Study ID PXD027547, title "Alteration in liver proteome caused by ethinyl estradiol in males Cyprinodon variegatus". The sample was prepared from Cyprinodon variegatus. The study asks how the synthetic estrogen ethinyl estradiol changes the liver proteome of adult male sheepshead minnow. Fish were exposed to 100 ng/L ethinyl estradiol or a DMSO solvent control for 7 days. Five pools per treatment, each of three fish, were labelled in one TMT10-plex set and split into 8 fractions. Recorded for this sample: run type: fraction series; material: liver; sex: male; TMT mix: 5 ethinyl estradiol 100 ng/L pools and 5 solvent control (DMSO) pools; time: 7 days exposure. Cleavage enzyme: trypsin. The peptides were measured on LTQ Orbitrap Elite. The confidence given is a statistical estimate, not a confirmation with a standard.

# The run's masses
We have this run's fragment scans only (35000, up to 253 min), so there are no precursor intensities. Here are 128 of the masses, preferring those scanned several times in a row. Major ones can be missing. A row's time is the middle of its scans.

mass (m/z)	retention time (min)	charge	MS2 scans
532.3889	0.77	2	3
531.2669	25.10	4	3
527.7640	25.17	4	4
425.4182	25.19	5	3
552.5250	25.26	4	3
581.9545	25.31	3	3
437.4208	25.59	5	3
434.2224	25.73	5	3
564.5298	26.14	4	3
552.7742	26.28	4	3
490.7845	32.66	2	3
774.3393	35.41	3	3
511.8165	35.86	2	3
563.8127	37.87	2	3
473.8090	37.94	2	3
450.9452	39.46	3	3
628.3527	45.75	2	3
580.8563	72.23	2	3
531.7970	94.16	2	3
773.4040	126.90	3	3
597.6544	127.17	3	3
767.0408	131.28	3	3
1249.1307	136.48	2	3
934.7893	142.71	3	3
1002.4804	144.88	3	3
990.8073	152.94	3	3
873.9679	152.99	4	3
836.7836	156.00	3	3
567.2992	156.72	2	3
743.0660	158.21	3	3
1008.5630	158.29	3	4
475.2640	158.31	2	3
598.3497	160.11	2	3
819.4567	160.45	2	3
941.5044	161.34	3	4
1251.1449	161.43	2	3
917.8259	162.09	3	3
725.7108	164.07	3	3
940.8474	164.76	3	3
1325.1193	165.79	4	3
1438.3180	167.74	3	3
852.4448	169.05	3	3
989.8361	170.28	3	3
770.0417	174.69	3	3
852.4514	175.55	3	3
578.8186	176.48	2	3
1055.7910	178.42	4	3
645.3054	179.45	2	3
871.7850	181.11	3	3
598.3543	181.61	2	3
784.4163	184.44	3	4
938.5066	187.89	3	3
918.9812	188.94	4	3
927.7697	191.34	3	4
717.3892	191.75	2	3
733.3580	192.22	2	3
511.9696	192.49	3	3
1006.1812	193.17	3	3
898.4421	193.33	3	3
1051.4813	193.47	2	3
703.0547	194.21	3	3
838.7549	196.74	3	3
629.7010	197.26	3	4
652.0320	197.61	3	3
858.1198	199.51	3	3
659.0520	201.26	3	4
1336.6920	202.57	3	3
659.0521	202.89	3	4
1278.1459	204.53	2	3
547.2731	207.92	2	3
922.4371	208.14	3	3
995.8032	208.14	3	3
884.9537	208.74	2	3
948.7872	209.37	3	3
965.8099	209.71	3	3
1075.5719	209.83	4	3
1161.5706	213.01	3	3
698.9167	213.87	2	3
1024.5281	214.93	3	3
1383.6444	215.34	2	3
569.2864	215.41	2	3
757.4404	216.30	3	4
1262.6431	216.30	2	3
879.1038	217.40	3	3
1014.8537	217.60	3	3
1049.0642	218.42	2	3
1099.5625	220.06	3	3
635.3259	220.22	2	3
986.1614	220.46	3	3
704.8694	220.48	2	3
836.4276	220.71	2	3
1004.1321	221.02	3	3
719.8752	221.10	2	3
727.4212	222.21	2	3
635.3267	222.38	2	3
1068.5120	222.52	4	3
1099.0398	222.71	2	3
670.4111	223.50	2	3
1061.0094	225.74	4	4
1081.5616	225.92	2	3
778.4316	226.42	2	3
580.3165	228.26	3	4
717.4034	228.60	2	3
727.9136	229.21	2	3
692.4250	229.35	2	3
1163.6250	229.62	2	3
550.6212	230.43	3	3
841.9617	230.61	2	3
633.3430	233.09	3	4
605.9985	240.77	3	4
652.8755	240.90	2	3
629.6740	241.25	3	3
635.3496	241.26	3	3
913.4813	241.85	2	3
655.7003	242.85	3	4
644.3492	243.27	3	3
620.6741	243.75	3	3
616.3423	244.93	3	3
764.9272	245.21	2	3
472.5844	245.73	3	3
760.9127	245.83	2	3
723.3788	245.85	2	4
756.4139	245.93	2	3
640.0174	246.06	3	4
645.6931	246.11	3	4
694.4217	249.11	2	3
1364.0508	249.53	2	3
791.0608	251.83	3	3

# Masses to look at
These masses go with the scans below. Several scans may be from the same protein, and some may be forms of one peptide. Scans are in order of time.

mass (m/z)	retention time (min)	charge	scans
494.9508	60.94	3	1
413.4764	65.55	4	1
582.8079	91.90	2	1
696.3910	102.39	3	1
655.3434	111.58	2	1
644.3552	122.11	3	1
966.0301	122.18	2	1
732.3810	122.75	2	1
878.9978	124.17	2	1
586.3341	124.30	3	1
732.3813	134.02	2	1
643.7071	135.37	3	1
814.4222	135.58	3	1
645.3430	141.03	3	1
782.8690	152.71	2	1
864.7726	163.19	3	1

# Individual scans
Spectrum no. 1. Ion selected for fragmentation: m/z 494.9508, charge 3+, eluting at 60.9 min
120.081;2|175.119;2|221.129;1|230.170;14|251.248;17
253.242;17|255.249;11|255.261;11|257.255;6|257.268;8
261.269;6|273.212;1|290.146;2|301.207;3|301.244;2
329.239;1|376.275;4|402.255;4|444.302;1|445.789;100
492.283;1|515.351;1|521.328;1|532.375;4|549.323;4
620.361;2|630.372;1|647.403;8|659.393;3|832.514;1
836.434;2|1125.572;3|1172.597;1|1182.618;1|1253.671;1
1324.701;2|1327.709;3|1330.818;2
Candidate: [TMT6plex]-ATFATDDRK[TMT6plex] [99%]
From: Enoyl-CoA hydratase, mitochondrial (A0A3Q2FGB0)
Peak labels: 376.28 [y1], 532.38 [y2], 647.40 [y3], 301.21 [b1], 402.26 [b2], 549.32 [b3], 620.36 [b4], 836.43 [b6], 515.35 [y2-NH3], 630.37 [y3-NH3], 273.21 [a1], 521.33 [a3], 120.08 [immonium F], 230.17 [intact tag]

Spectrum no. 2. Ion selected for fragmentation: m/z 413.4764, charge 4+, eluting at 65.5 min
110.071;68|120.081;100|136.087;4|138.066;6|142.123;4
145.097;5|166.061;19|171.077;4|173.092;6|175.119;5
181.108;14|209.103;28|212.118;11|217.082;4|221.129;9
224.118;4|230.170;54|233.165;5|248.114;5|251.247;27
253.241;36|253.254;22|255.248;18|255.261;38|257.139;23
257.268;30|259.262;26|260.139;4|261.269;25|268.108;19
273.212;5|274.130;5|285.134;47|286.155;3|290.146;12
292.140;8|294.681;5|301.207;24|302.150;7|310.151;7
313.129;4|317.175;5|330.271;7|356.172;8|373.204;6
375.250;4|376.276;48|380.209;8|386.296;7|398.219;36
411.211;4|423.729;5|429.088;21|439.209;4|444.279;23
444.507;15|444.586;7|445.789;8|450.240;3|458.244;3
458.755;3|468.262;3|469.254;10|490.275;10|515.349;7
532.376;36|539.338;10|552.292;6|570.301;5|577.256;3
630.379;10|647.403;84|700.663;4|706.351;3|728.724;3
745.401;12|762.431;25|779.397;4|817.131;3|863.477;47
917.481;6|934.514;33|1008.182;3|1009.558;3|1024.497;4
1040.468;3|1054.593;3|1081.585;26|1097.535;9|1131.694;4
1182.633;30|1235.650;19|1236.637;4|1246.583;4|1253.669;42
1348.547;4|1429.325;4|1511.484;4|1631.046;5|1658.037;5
Against scan 1, the neutral mass is about 168.05 Da heavier. Recurring here: scan 1's y1, y2 and y3. Moved by the same mass: scan 1's b1 to 469.25 (b4 here), b2 to 570.30 (b5 here).
Candidate: LFHATFATDDRK[TMT6plex] [99%]
From: Enoyl-CoA hydratase, mitochondrial (A0A3Q2FGB0)
Peak labels: 376.28 [y1], 532.38 [y2], 647.40 [y3], 762.43 [y4], 863.48 [y5], 934.51 [y6], 1081.59 [y7], 1182.63 [y8], 1253.67 [y9], 398.22 [b3], 469.25 [b4], 570.30 [b5], 515.35 [y2-NH3], 630.38 [y3-NH3], 745.40 [y4-NH3], 373.20 [y4-NH3++], 423.73 [y5-NH3++], 917.48 [y6-NH3], 458.76 [y6-H2O++], 1235.65 [y9-H2O], 1236.64 [y9-NH3], 380.21 [b3-H2O], 552.29 [b5-H2O], 233.17 [a2], 145.10 [int AT-CO], 173.09 [int AT], 181.11 [int HA-CO], 209.10 [int HA], 217.08 [int TD], 257.14 [int FH-CO], 285.13 [int FH], 292.14 [int HAT-H2O], 310.15 [int HAT], 356.17 [int FHA], 110.07 [immonium H], 120.08 [immonium F], 230.17 [intact tag]

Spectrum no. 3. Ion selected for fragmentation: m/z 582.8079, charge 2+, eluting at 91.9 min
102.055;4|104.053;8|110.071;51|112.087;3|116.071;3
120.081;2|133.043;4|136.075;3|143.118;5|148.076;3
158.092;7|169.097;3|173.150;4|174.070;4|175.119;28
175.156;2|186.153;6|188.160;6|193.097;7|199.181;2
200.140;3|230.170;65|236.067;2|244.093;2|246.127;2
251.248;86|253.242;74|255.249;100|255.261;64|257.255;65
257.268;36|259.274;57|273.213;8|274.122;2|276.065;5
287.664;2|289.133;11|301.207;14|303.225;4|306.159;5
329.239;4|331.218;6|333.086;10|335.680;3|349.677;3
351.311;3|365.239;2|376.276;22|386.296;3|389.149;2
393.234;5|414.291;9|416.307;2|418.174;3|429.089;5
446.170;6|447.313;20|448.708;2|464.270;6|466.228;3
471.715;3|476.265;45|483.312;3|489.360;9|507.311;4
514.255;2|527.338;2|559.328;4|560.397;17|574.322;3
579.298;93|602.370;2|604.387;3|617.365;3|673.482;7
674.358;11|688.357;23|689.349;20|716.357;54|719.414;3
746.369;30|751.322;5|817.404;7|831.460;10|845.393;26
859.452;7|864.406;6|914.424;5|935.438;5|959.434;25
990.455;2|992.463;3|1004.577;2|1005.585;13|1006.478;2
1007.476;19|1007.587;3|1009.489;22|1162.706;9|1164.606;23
Candidate: [TMT6plex]-ALC[Carbamidomethyl]DGLMR [85%]; or something unlisted [15%]
From: Enoyl-CoA hydratase, mitochondrial (A0A3Q2FGB0)
Peak labels: 175.12 [y1], 306.16 [y2], 476.27 [y4], 751.32 [y6], 864.41 [y7], 301.21 [b1], 414.29 [b2], 574.32 [b3], 689.35 [b4], 746.37 [b5], 859.45 [b6], 158.09 [y1-NH3], 289.13 [y2-NH3], 273.21 [a1], 386.30 [a2], 831.46 [a6], 1164.61 [prec], 104.05 [immonium M], 112.09 [immonium R-NH3], 133.04 [immonium C(cam)], 230.17 [intact tag]

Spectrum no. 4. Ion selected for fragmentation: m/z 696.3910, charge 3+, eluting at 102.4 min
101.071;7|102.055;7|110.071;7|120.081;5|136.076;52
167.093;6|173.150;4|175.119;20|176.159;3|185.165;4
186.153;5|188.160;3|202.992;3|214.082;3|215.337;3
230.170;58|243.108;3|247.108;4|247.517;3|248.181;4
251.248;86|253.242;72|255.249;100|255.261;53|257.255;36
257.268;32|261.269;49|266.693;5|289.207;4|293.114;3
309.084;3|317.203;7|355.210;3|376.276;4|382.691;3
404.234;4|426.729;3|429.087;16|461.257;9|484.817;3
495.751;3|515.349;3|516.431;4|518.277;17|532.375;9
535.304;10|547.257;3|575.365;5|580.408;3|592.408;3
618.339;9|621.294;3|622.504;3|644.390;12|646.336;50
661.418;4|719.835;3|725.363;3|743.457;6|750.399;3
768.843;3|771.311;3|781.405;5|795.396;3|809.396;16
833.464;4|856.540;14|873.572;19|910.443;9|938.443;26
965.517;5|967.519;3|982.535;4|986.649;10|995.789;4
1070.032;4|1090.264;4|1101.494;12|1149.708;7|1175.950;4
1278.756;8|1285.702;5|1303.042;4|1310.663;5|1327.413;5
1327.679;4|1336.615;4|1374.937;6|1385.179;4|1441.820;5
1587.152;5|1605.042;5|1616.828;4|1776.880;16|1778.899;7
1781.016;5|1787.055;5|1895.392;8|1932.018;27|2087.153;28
Candidate: [TMT6plex]-SSGGQYEYILVEK[TMT6plex]R [99%]
From: Enoyl-CoA hydratase, mitochondrial (A0A3Q2FGB0)
Peak labels: 175.12 [y1], 532.38 [y2], 266.69 [y2++], 661.42 [y3], 873.57 [y5], 986.65 [y6], 1149.71 [y7], 575.37 [y7++], 1278.76 [y8], 1441.82 [y9], 317.20 [b1], 404.23 [b2], 461.26 [b3], 518.28 [b4], 646.34 [b5], 809.40 [b6], 938.44 [b7], 1101.49 [b8], 1327.68 [b10], 515.35 [y2-NH3], 644.39 [y3-NH3], 743.46 [y4-NH3], 856.54 [y5-NH3], 833.46 [y12-H2O++], 1310.66 [b10-NH3], 289.21 [a1], 618.34 [a5], 781.41 [a6], 910.44 [a7], 2087.15 [prec], 243.11 [int GGQ], 101.07 [immonium Q], 102.06 [immonium E], 136.08 [immonium Y], 230.17 [intact tag]

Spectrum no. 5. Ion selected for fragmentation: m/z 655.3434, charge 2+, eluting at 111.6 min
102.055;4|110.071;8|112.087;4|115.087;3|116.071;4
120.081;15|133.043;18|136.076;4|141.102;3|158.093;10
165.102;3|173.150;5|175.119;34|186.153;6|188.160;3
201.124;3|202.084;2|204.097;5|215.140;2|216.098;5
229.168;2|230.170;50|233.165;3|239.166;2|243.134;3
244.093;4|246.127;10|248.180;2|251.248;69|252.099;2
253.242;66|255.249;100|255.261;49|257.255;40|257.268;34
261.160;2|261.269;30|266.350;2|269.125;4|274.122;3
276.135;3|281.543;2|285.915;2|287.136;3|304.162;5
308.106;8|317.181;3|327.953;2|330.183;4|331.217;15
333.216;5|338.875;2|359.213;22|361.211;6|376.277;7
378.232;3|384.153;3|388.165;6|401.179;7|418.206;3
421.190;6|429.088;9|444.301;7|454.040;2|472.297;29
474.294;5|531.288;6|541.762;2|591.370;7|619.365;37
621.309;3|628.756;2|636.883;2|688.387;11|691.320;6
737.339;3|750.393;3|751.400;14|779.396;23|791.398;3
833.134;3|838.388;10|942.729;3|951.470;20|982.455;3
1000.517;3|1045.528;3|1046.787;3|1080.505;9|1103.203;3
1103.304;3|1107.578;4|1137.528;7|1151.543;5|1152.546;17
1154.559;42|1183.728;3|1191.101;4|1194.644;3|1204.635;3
Candidate: [TMT6plex]-ELFC[Carbamidomethyl]LNER [99%]
From: Phosphatidylserine decarboxylase proenzyme, mitochondrial (PISD, A0A3Q2DJU1)
Peak labels: 175.12 [y1], 304.16 [y2], 418.21 [y3], 531.29 [y4], 691.32 [y5], 838.39 [y6], 951.47 [y7], 359.21 [b1], 472.30 [b2], 619.37 [b3], 779.40 [b4], 158.09 [y1-NH3], 287.14 [y2-NH3], 401.18 [y3-NH3], 331.22 [a1], 444.30 [a2], 591.37 [a3], 751.40 [a4], 388.17 [int C[Carbamidomethyl]LN], 421.19 [int LFC[Carbamidomethyl]], 102.06 [immonium E], 112.09 [immonium R-NH3], 120.08 [immonium F], 133.04 [immonium C(cam)], 230.17 [intact tag]

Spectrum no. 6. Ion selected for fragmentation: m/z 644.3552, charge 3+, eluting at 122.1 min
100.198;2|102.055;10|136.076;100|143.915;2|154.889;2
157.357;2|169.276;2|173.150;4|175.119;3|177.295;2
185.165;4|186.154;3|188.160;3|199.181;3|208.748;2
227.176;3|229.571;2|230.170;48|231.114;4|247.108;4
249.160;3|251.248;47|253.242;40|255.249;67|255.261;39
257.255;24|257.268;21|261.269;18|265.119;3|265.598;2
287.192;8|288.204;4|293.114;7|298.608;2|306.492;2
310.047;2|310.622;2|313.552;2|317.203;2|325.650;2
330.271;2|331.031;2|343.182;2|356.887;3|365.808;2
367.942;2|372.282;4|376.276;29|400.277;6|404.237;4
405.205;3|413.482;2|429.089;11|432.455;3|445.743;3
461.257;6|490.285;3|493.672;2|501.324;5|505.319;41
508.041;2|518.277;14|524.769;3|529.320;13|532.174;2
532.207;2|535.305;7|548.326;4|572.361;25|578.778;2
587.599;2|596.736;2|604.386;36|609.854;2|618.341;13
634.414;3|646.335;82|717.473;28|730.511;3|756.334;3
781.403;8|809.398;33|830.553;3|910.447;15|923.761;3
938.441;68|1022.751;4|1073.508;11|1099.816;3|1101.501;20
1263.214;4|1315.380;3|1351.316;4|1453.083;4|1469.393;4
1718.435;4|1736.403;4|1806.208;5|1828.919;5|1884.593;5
Relative to scan 4, the neutral mass is about 156.11 Da lighter. The peaks in common include that scan's b1, b2, b3, b4, b5, b6, b7 and b8. Shifted by that mass: scan 4's y2 to 376.28 (y1 here), y3 to 505.32 (y2 here), y5 to 717.47 (y4 here), y6 to 830.55 (y5 here).
Candidate: [TMT6plex]-SSGGQYEYILVEK[TMT6plex] [99%]
From: Enoyl-CoA hydratase, mitochondrial (A0A3Q2FGB0)
Peak labels: 376.28 [y1], 505.32 [y2], 604.39 [y3], 717.47 [y4], 830.55 [y5], 317.20 [b1], 404.24 [b2], 461.26 [b3], 518.28 [b4], 646.34 [b5], 809.40 [b6], 938.44 [b7], 1101.50 [b8], 490.29 [a4], 618.34 [a5], 781.40 [a6], 910.45 [a7], 1073.51 [a8], 199.18 [int IL-CO], 227.18 [int IL], 265.12 [int YE-CO], 293.11 [int YE], 102.06 [immonium E], 136.08 [immonium Y], 230.17 [intact tag]

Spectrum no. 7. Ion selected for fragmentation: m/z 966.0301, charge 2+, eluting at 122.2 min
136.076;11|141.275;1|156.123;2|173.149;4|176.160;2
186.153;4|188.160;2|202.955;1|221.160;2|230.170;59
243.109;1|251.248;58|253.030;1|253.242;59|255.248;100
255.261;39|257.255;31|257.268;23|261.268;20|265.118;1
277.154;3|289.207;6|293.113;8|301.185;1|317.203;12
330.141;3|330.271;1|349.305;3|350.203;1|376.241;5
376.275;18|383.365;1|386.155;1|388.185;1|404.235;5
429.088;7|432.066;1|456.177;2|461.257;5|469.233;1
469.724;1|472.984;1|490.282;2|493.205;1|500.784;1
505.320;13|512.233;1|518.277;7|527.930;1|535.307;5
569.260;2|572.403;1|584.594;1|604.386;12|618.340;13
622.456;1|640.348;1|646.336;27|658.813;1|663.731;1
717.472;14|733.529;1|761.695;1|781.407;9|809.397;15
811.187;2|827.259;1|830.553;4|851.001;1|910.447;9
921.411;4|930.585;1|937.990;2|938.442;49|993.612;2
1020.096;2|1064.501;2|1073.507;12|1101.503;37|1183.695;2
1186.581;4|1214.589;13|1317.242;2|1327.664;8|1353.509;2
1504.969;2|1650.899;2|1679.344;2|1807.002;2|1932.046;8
The same neutral mass as scan 6, in a different charge state and at about the same time. Recurring here: scan 6's b6, b7, b8, y1, y2, y3, y4 and y5.
Candidate: [TMT6plex]-SSGGQYEYILVEK[TMT6plex] [99%]
From: Enoyl-CoA hydratase, mitochondrial (A0A3Q2FGB0)
Peak labels: 376.28 [y1], 505.32 [y2], 604.39 [y3], 717.47 [y4], 830.55 [y5], 993.61 [y6], 317.20 [b1], 404.24 [b2], 461.26 [b3], 518.28 [b4], 646.34 [b5], 809.40 [b6], 938.44 [b7], 1101.50 [b8], 1214.59 [b9], 1327.66 [b10], 921.41 [b7-NH3], 289.21 [a1], 376.24 [a2], 490.28 [a4], 618.34 [a5], 781.41 [a6], 910.45 [a7], 1073.51 [a8], 243.11 [int GGQ], 330.14 [int SGGQ], 456.18 [int YEY], 569.26 [int YEYI], 136.08 [immonium Y], 230.17 [intact tag]

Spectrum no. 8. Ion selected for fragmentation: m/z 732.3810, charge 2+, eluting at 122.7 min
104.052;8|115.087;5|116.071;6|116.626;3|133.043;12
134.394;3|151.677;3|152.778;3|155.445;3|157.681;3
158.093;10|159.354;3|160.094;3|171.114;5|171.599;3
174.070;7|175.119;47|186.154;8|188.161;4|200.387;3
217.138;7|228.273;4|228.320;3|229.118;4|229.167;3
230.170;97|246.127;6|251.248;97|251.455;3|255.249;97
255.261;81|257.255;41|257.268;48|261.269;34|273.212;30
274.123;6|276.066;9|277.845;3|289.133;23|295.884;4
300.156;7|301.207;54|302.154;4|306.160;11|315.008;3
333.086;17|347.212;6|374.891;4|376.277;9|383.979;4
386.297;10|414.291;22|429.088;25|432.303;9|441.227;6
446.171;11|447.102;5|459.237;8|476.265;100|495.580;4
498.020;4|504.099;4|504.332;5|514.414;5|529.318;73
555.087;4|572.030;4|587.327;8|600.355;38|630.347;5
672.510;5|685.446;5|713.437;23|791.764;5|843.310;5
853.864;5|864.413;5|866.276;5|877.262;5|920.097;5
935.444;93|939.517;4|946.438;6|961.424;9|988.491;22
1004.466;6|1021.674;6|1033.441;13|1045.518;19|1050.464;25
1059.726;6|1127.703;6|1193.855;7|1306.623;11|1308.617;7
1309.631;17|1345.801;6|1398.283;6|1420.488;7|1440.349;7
Against scan 3, this peptide measures about 299.15 Da heavier. Recurring here: scan 3's b1, b2, y1, y2, y4 and y7. Shifted by that mass: scan 3's b4 to 988.49 (b7 here), b5 to 1045.52 (b8 here), y6 to 1050.46 (y9 here).
Candidate: [TMT6plex]-ALN[Deamidated]ALC[Carbamidomethyl]DGLMR [99%]
From: Enoyl-CoA hydratase, mitochondrial (A0A3Q2FGB0)
Peak labels: 175.12 [y1], 306.16 [y2], 476.27 [y4], 864.41 [y7], 935.44 [y8], 1050.46 [y9], 301.21 [b1], 414.29 [b2], 529.32 [b3], 600.36 [b4], 713.44 [b5], 988.49 [b7], 1045.52 [b8], 158.09 [y1-NH3], 289.13 [y2-NH3], 459.24 [y4-NH3], 1033.44 [y9-NH3], 273.21 [a1], 386.30 [a2], 685.45 [a5], 171.11 [int GL], 229.12 [int LN[Deamidated]], 246.13 [int LC[Carbamidomethyl]-CO], 274.12 [int LC[Carbamidomethyl]], 276.07 [int C[Carbamidomethyl]D], 300.16 [int LN[Deamidated]A], 302.15 [int GLM], 333.09 [int C[Carbamidomethyl]DG], 446.17 [int LC[Carbamidomethyl]DG], 104.05 [immonium M], 133.04 [immonium C(cam)], 230.17 [intact tag]

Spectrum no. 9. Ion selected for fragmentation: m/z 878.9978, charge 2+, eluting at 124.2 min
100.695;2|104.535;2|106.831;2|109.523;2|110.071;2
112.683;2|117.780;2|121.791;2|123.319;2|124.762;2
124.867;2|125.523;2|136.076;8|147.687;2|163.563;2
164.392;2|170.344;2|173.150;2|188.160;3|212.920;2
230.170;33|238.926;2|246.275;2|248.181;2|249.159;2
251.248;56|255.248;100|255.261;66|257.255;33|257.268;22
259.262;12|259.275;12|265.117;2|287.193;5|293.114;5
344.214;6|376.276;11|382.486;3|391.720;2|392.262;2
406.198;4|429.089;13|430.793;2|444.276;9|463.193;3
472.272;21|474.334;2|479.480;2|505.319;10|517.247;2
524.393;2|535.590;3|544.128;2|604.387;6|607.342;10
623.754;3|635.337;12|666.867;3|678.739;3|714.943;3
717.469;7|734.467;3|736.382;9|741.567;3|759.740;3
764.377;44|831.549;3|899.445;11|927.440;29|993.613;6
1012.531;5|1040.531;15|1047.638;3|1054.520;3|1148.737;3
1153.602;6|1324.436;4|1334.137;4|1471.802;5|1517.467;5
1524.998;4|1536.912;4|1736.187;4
Relative to scan 6, this peptide measures about 174.06 Da lighter. The peaks in common include scan 6's y1, y2, y3 and y4. Moved by the same mass: scan 6's b3 to 287.19 (b1 here), b4 to 344.21 (b2 here), b5 to 472.27 (b3 here), b6 to 635.34 (b4 here), b7 to 764.38 (b5 here).
Candidate: [TMT6plex]-GGQYEYILVEK[TMT6plex] [99%]
From: Enoyl-CoA hydratase, mitochondrial (A0A3Q2FGB0)
Peak labels: 376.28 [y1], 505.32 [y2], 604.39 [y3], 717.47 [y4], 993.61 [y6], 287.19 [b1], 344.21 [b2], 472.27 [b3], 635.34 [b4], 764.38 [b5], 927.44 [b6], 1040.53 [b7], 1153.60 [b8], 444.28 [a3], 607.34 [a4], 736.38 [a5], 899.45 [a6], 1012.53 [a7], 406.20 [int EYI], 136.08 [immonium Y], 230.17 [intact tag]

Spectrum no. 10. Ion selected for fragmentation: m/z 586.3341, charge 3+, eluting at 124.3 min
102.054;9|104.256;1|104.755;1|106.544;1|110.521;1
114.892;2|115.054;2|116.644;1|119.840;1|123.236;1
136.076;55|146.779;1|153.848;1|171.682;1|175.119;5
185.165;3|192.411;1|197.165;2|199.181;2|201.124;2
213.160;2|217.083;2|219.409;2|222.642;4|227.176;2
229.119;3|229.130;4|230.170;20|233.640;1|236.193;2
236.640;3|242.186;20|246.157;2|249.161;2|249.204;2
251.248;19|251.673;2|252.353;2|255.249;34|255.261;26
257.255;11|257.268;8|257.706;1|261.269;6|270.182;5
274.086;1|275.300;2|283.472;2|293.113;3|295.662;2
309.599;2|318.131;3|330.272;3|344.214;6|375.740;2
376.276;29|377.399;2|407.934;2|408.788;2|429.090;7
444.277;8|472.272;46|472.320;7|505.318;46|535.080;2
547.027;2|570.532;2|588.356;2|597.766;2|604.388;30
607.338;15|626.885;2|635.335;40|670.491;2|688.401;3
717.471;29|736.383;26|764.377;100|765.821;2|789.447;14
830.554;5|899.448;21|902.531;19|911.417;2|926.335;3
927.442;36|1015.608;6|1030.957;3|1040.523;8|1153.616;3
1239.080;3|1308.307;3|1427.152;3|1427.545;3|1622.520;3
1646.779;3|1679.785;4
Same neutral mass as scan 9, at another charge and at about the same time. Recurring here: that scan's b5, b6, b7, b8, y1, y2, y3 and y4.
Candidate: [TMT6plex]-GGQYEYILVEK[TMT6plex] [99%]
From: Enoyl-CoA hydratase, mitochondrial (A0A3Q2FGB0)
Peak labels: 376.28 [y1], 505.32 [y2], 604.39 [y3], 717.47 [y4], 830.55 [y5], 344.21 [b2], 472.27 [b3], 635.34 [b4], 764.38 [b5], 927.44 [b6], 1040.52 [b7], 1153.62 [b8], 444.28 [a3], 607.34 [a4], 736.38 [a5], 899.45 [a6], 185.17 [int LV-CO], 199.18 [int IL-CO], 201.12 [int VE-CO], 213.16 [int LV], 227.18 [int IL], 229.12 [int VE], 293.11 [int YE], 102.05 [immonium E], 136.08 [immonium Y], 230.17 [intact tag]

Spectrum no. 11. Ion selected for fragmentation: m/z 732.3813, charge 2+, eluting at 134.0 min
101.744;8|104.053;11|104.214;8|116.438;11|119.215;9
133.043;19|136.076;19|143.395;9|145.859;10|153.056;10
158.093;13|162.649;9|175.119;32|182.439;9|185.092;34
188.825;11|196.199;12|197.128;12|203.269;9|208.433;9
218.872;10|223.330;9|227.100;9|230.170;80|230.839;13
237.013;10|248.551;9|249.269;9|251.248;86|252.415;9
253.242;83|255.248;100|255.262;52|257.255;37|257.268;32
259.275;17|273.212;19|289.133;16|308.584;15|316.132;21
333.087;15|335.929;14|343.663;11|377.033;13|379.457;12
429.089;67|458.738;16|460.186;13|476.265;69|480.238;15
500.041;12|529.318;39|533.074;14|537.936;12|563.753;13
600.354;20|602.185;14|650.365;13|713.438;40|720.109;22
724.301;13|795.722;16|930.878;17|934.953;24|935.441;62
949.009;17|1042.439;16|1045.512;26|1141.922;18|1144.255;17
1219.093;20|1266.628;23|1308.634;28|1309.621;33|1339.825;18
The same precursor as scan 8, but 11 min later. The peaks in common include scan 8's b3, b4, b5, b8, y1, y4 and y8.
Candidate: [TMT6plex]-ALN[Deamidated]ALC[Carbamidomethyl]DGLMR [99%]
From: Enoyl-CoA hydratase, mitochondrial (A0A3Q2FGB0)
Peak labels: 175.12 [y1], 476.27 [y4], 935.44 [y8], 529.32 [b3], 600.35 [b4], 713.44 [b5], 1045.51 [b8], 158.09 [y1-NH3], 289.13 [y2-NH3], 273.21 [a1], 333.09 [int C[Carbamidomethyl]DG], 460.19 [int N[Deamidated]ALC[Carbamidomethyl]], 104.05 [immonium M], 133.04 [immonium C(cam)], 230.17 [intact tag]

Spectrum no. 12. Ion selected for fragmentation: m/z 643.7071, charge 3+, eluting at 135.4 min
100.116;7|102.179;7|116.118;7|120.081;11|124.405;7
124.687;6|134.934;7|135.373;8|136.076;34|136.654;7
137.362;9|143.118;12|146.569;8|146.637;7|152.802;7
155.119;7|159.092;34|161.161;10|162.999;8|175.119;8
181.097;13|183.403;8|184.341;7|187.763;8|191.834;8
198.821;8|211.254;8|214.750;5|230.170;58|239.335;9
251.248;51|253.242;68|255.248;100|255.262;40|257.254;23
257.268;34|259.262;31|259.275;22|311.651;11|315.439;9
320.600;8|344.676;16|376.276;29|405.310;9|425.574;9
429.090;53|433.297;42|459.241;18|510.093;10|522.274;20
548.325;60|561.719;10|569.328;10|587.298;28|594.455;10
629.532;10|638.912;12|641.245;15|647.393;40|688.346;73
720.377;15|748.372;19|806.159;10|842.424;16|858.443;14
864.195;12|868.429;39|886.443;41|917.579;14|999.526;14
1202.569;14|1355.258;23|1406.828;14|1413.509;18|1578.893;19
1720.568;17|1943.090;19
Candidate: [TMT6plex]-DNQTPTLLGIVN[Deamidated]GK[TMT6plex] [90%]
From: 1-acylglycerol-3-phosphate O-acyltransferase 3 (A0A3Q2D6Z4)
Peak labels: 376.28 [y1], 433.30 [y2], 548.33 [y3], 647.39 [y4], 459.24 [b2], 587.30 [b3], 688.35 [b4], 886.44 [b6], 999.53 [b7], 868.43 [b6-H2O], 230.17 [intact tag]

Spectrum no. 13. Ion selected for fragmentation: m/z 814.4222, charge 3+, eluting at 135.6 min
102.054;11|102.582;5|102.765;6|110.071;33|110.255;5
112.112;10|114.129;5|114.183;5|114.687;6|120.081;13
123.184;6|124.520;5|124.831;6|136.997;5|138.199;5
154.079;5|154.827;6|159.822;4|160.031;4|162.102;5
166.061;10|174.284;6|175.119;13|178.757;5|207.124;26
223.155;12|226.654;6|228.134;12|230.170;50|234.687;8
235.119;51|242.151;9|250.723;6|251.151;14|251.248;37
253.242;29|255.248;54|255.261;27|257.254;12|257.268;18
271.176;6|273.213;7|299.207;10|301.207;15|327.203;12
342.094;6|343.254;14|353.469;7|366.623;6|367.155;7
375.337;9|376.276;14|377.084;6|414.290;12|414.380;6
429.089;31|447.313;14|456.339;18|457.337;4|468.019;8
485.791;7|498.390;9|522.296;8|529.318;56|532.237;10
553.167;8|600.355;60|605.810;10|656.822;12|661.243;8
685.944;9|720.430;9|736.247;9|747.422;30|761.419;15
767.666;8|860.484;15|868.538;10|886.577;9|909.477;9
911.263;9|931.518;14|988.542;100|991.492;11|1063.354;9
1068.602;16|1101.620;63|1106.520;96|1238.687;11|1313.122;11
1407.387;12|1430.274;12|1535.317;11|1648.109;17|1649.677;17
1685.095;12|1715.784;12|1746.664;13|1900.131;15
Candidate: [TMT6plex]-ALDAFEDDPHIGAVVITGSER [99%]
From: Enoyl-CoA hydratase, mitochondrial (A0A3Q2FGB0)
Peak labels: 175.12 [y1], 761.42 [y7], 860.48 [y8], 931.52 [y9], 988.54 [y10], 1101.62 [y11], 1238.69 [y12], 301.21 [b1], 414.29 [b2], 529.32 [b3], 600.36 [b4], 747.42 [b5], 991.49 [b7], 1106.52 [b8], 532.24 [y5-NH3], 273.21 [a1], 228.13 [int GAV], 242.15 [int IGA], 327.20 [int GAVV], 102.05 [immonium E], 110.07 [immonium H], 120.08 [immonium F], 230.17 [intact tag]

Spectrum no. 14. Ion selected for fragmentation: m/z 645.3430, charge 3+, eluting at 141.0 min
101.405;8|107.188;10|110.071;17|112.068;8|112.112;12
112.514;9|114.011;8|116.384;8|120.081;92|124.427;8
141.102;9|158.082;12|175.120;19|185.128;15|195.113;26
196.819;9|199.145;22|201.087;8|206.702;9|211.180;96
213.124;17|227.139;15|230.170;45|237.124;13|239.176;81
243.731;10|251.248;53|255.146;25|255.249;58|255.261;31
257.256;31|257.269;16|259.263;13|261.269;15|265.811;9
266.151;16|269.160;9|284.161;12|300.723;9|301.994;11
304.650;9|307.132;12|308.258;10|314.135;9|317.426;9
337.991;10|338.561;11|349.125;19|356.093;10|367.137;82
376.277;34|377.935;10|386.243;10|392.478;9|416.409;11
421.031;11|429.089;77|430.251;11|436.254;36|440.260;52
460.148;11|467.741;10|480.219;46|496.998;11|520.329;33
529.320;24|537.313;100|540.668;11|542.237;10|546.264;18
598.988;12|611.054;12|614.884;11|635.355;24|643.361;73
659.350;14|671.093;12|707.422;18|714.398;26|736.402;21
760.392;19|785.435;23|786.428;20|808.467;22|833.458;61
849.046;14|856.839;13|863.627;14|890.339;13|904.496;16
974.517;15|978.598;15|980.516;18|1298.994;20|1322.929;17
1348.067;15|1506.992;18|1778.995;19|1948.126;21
Candidate: [TMT6plex]-EAVNAAFELTLAEGNR [90%]
From: Enoyl-CoA hydratase, mitochondrial (A0A3Q2FGB0)
Peak labels: 175.12 [y1], 546.26 [y5], 659.35 [y6], 760.39 [y7], 430.25 [b2], 529.32 [b3], 643.36 [b4], 714.40 [b5], 785.44 [b6], 120.08 [immonium F], 230.17 [intact tag]

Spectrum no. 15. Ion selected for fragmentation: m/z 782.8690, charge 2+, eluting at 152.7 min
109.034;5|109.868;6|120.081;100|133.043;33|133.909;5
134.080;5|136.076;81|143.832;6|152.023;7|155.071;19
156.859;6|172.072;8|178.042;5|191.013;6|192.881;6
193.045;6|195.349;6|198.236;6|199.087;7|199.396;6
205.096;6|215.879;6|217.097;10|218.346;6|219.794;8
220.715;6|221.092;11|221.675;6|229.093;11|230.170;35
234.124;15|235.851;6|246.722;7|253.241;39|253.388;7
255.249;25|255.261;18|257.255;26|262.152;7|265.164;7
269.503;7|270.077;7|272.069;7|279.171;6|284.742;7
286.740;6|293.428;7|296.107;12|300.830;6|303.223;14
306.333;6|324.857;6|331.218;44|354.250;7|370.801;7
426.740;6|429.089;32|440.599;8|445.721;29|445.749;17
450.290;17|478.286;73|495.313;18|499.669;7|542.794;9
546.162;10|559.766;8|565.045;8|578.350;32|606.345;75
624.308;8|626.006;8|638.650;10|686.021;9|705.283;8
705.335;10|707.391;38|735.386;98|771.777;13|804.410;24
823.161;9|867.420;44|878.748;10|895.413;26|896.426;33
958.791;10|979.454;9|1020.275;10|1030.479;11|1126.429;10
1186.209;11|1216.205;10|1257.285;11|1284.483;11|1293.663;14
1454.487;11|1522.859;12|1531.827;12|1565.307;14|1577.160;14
Candidate: [TMT6plex]-TFQEC[Carbamidomethyl]YGGNFL [98%]
From: Enoyl-CoA hydratase, mitochondrial (A0A3Q2FGB0)
Peak labels: 279.17 [y2], 331.22 [b1], 478.29 [b2], 606.35 [b3], 735.39 [b4], 895.41 [b5], 303.22 [a1], 450.29 [a2], 578.35 [a3], 707.39 [a4], 867.42 [a5], 229.09 [int GGN], 120.08 [immonium F], 133.04 [immonium C(cam)], 136.08 [immonium Y], 230.17 [intact tag]

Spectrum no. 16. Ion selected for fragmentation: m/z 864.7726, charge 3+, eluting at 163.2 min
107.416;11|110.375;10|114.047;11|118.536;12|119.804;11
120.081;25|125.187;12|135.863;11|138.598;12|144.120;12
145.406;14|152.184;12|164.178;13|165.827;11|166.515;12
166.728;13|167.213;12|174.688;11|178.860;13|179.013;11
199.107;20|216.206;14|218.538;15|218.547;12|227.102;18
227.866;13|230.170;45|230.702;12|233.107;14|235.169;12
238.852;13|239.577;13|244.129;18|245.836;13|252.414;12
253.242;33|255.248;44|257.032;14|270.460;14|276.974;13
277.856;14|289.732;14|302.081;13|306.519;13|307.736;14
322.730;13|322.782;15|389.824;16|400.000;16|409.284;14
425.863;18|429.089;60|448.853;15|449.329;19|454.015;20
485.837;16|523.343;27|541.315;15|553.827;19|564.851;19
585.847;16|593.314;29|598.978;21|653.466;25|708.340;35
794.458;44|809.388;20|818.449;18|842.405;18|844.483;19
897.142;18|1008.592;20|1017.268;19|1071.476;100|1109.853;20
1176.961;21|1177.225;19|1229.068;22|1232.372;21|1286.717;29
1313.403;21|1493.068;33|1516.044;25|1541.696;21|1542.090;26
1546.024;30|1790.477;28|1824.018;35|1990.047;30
Candidate: [TMT6plex]-FTDDTFDPEQSATIGVDFK[TMT6plex] at M+1 [80%]; or something unlisted [20%]
From: small monomeric GTPase (A0A3Q2D3F4), if the peptide is right
Peak labels: 523.34 [y2], 794.46 [y5], 1008.59 [y7], 593.31 [b3], 708.34 [b4], 809.39 [b5], 1071.48 [b7], 120.08 [immonium F], 230.17 [intact tag]

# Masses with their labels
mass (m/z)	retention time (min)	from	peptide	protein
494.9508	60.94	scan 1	[TMT6plex]-ATFATDDRK[TMT6plex]	Enoyl-CoA hydratase, mitochondrial (A0A3Q2FGB0)
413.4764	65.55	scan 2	LFHATFATDDRK[TMT6plex]	Enoyl-CoA hydratase, mitochondrial (A0A3Q2FGB0)
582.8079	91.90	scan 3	[TMT6plex]-ALC[Carbamidomethyl]DGLMR	Enoyl-CoA hydratase, mitochondrial (A0A3Q2FGB0)
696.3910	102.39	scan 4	[TMT6plex]-SSGGQYEYILVEK[TMT6plex]R	Enoyl-CoA hydratase, mitochondrial (A0A3Q2FGB0)
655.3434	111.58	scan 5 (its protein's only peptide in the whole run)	[TMT6plex]-ELFC[Carbamidomethyl]LNER	PISD (rests on one peptide)
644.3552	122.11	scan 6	[TMT6plex]-SSGGQYEYILVEK[TMT6plex]	Enoyl-CoA hydratase, mitochondrial (A0A3Q2FGB0)
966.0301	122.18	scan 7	[TMT6plex]-SSGGQYEYILVEK[TMT6plex]	Enoyl-CoA hydratase, mitochondrial (A0A3Q2FGB0)
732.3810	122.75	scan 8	[TMT6plex]-ALN[Deamidated]ALC[Carbamidomethyl]DGLMR	Enoyl-CoA hydratase, mitochondrial (A0A3Q2FGB0)
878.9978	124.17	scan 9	[TMT6plex]-GGQYEYILVEK[TMT6plex]	Enoyl-CoA hydratase, mitochondrial (A0A3Q2FGB0)
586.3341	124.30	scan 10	[TMT6plex]-GGQYEYILVEK[TMT6plex]	Enoyl-CoA hydratase, mitochondrial (A0A3Q2FGB0)
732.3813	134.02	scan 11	[TMT6plex]-ALN[Deamidated]ALC[Carbamidomethyl]DGLMR	Enoyl-CoA hydratase, mitochondrial (A0A3Q2FGB0)
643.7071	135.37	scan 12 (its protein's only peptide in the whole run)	[TMT6plex]-DNQTPTLLGIVN[Deamidated]GK[TMT6plex]	1-acylglycerol-3-phosphate O-acyltransferase 3 (A0A3Q2D6Z4) (rests on one peptide)
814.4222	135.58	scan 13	[TMT6plex]-ALDAFEDDPHIGAVVITGSER	Enoyl-CoA hydratase, mitochondrial (A0A3Q2FGB0)
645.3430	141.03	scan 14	[TMT6plex]-EAVNAAFELTLAEGNR	Enoyl-CoA hydratase, mitochondrial (A0A3Q2FGB0)
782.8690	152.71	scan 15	[TMT6plex]-TFQEC[Carbamidomethyl]YGGNFL	Enoyl-CoA hydratase, mitochondrial (A0A3Q2FGB0)
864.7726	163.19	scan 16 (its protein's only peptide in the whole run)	[TMT6plex]-FTDDTFDPEQSATIGVDFK[TMT6plex] at M+1 (uncertain)	small monomeric GTPase (A0A3Q2D3F4), if the peptide is right (rests on one peptide)

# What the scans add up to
- Scans 1, 2, 3, 4, 6, 7, 8, 9, 10, 11, 13, 14 and 15: 10 peptides of Enoyl-CoA hydratase, mitochondrial (A0A3Q2FGB0). These scans cover residues 29-42, 58-68, 73-93, 108-118, 243-258 and 263-274 of its 291 residues.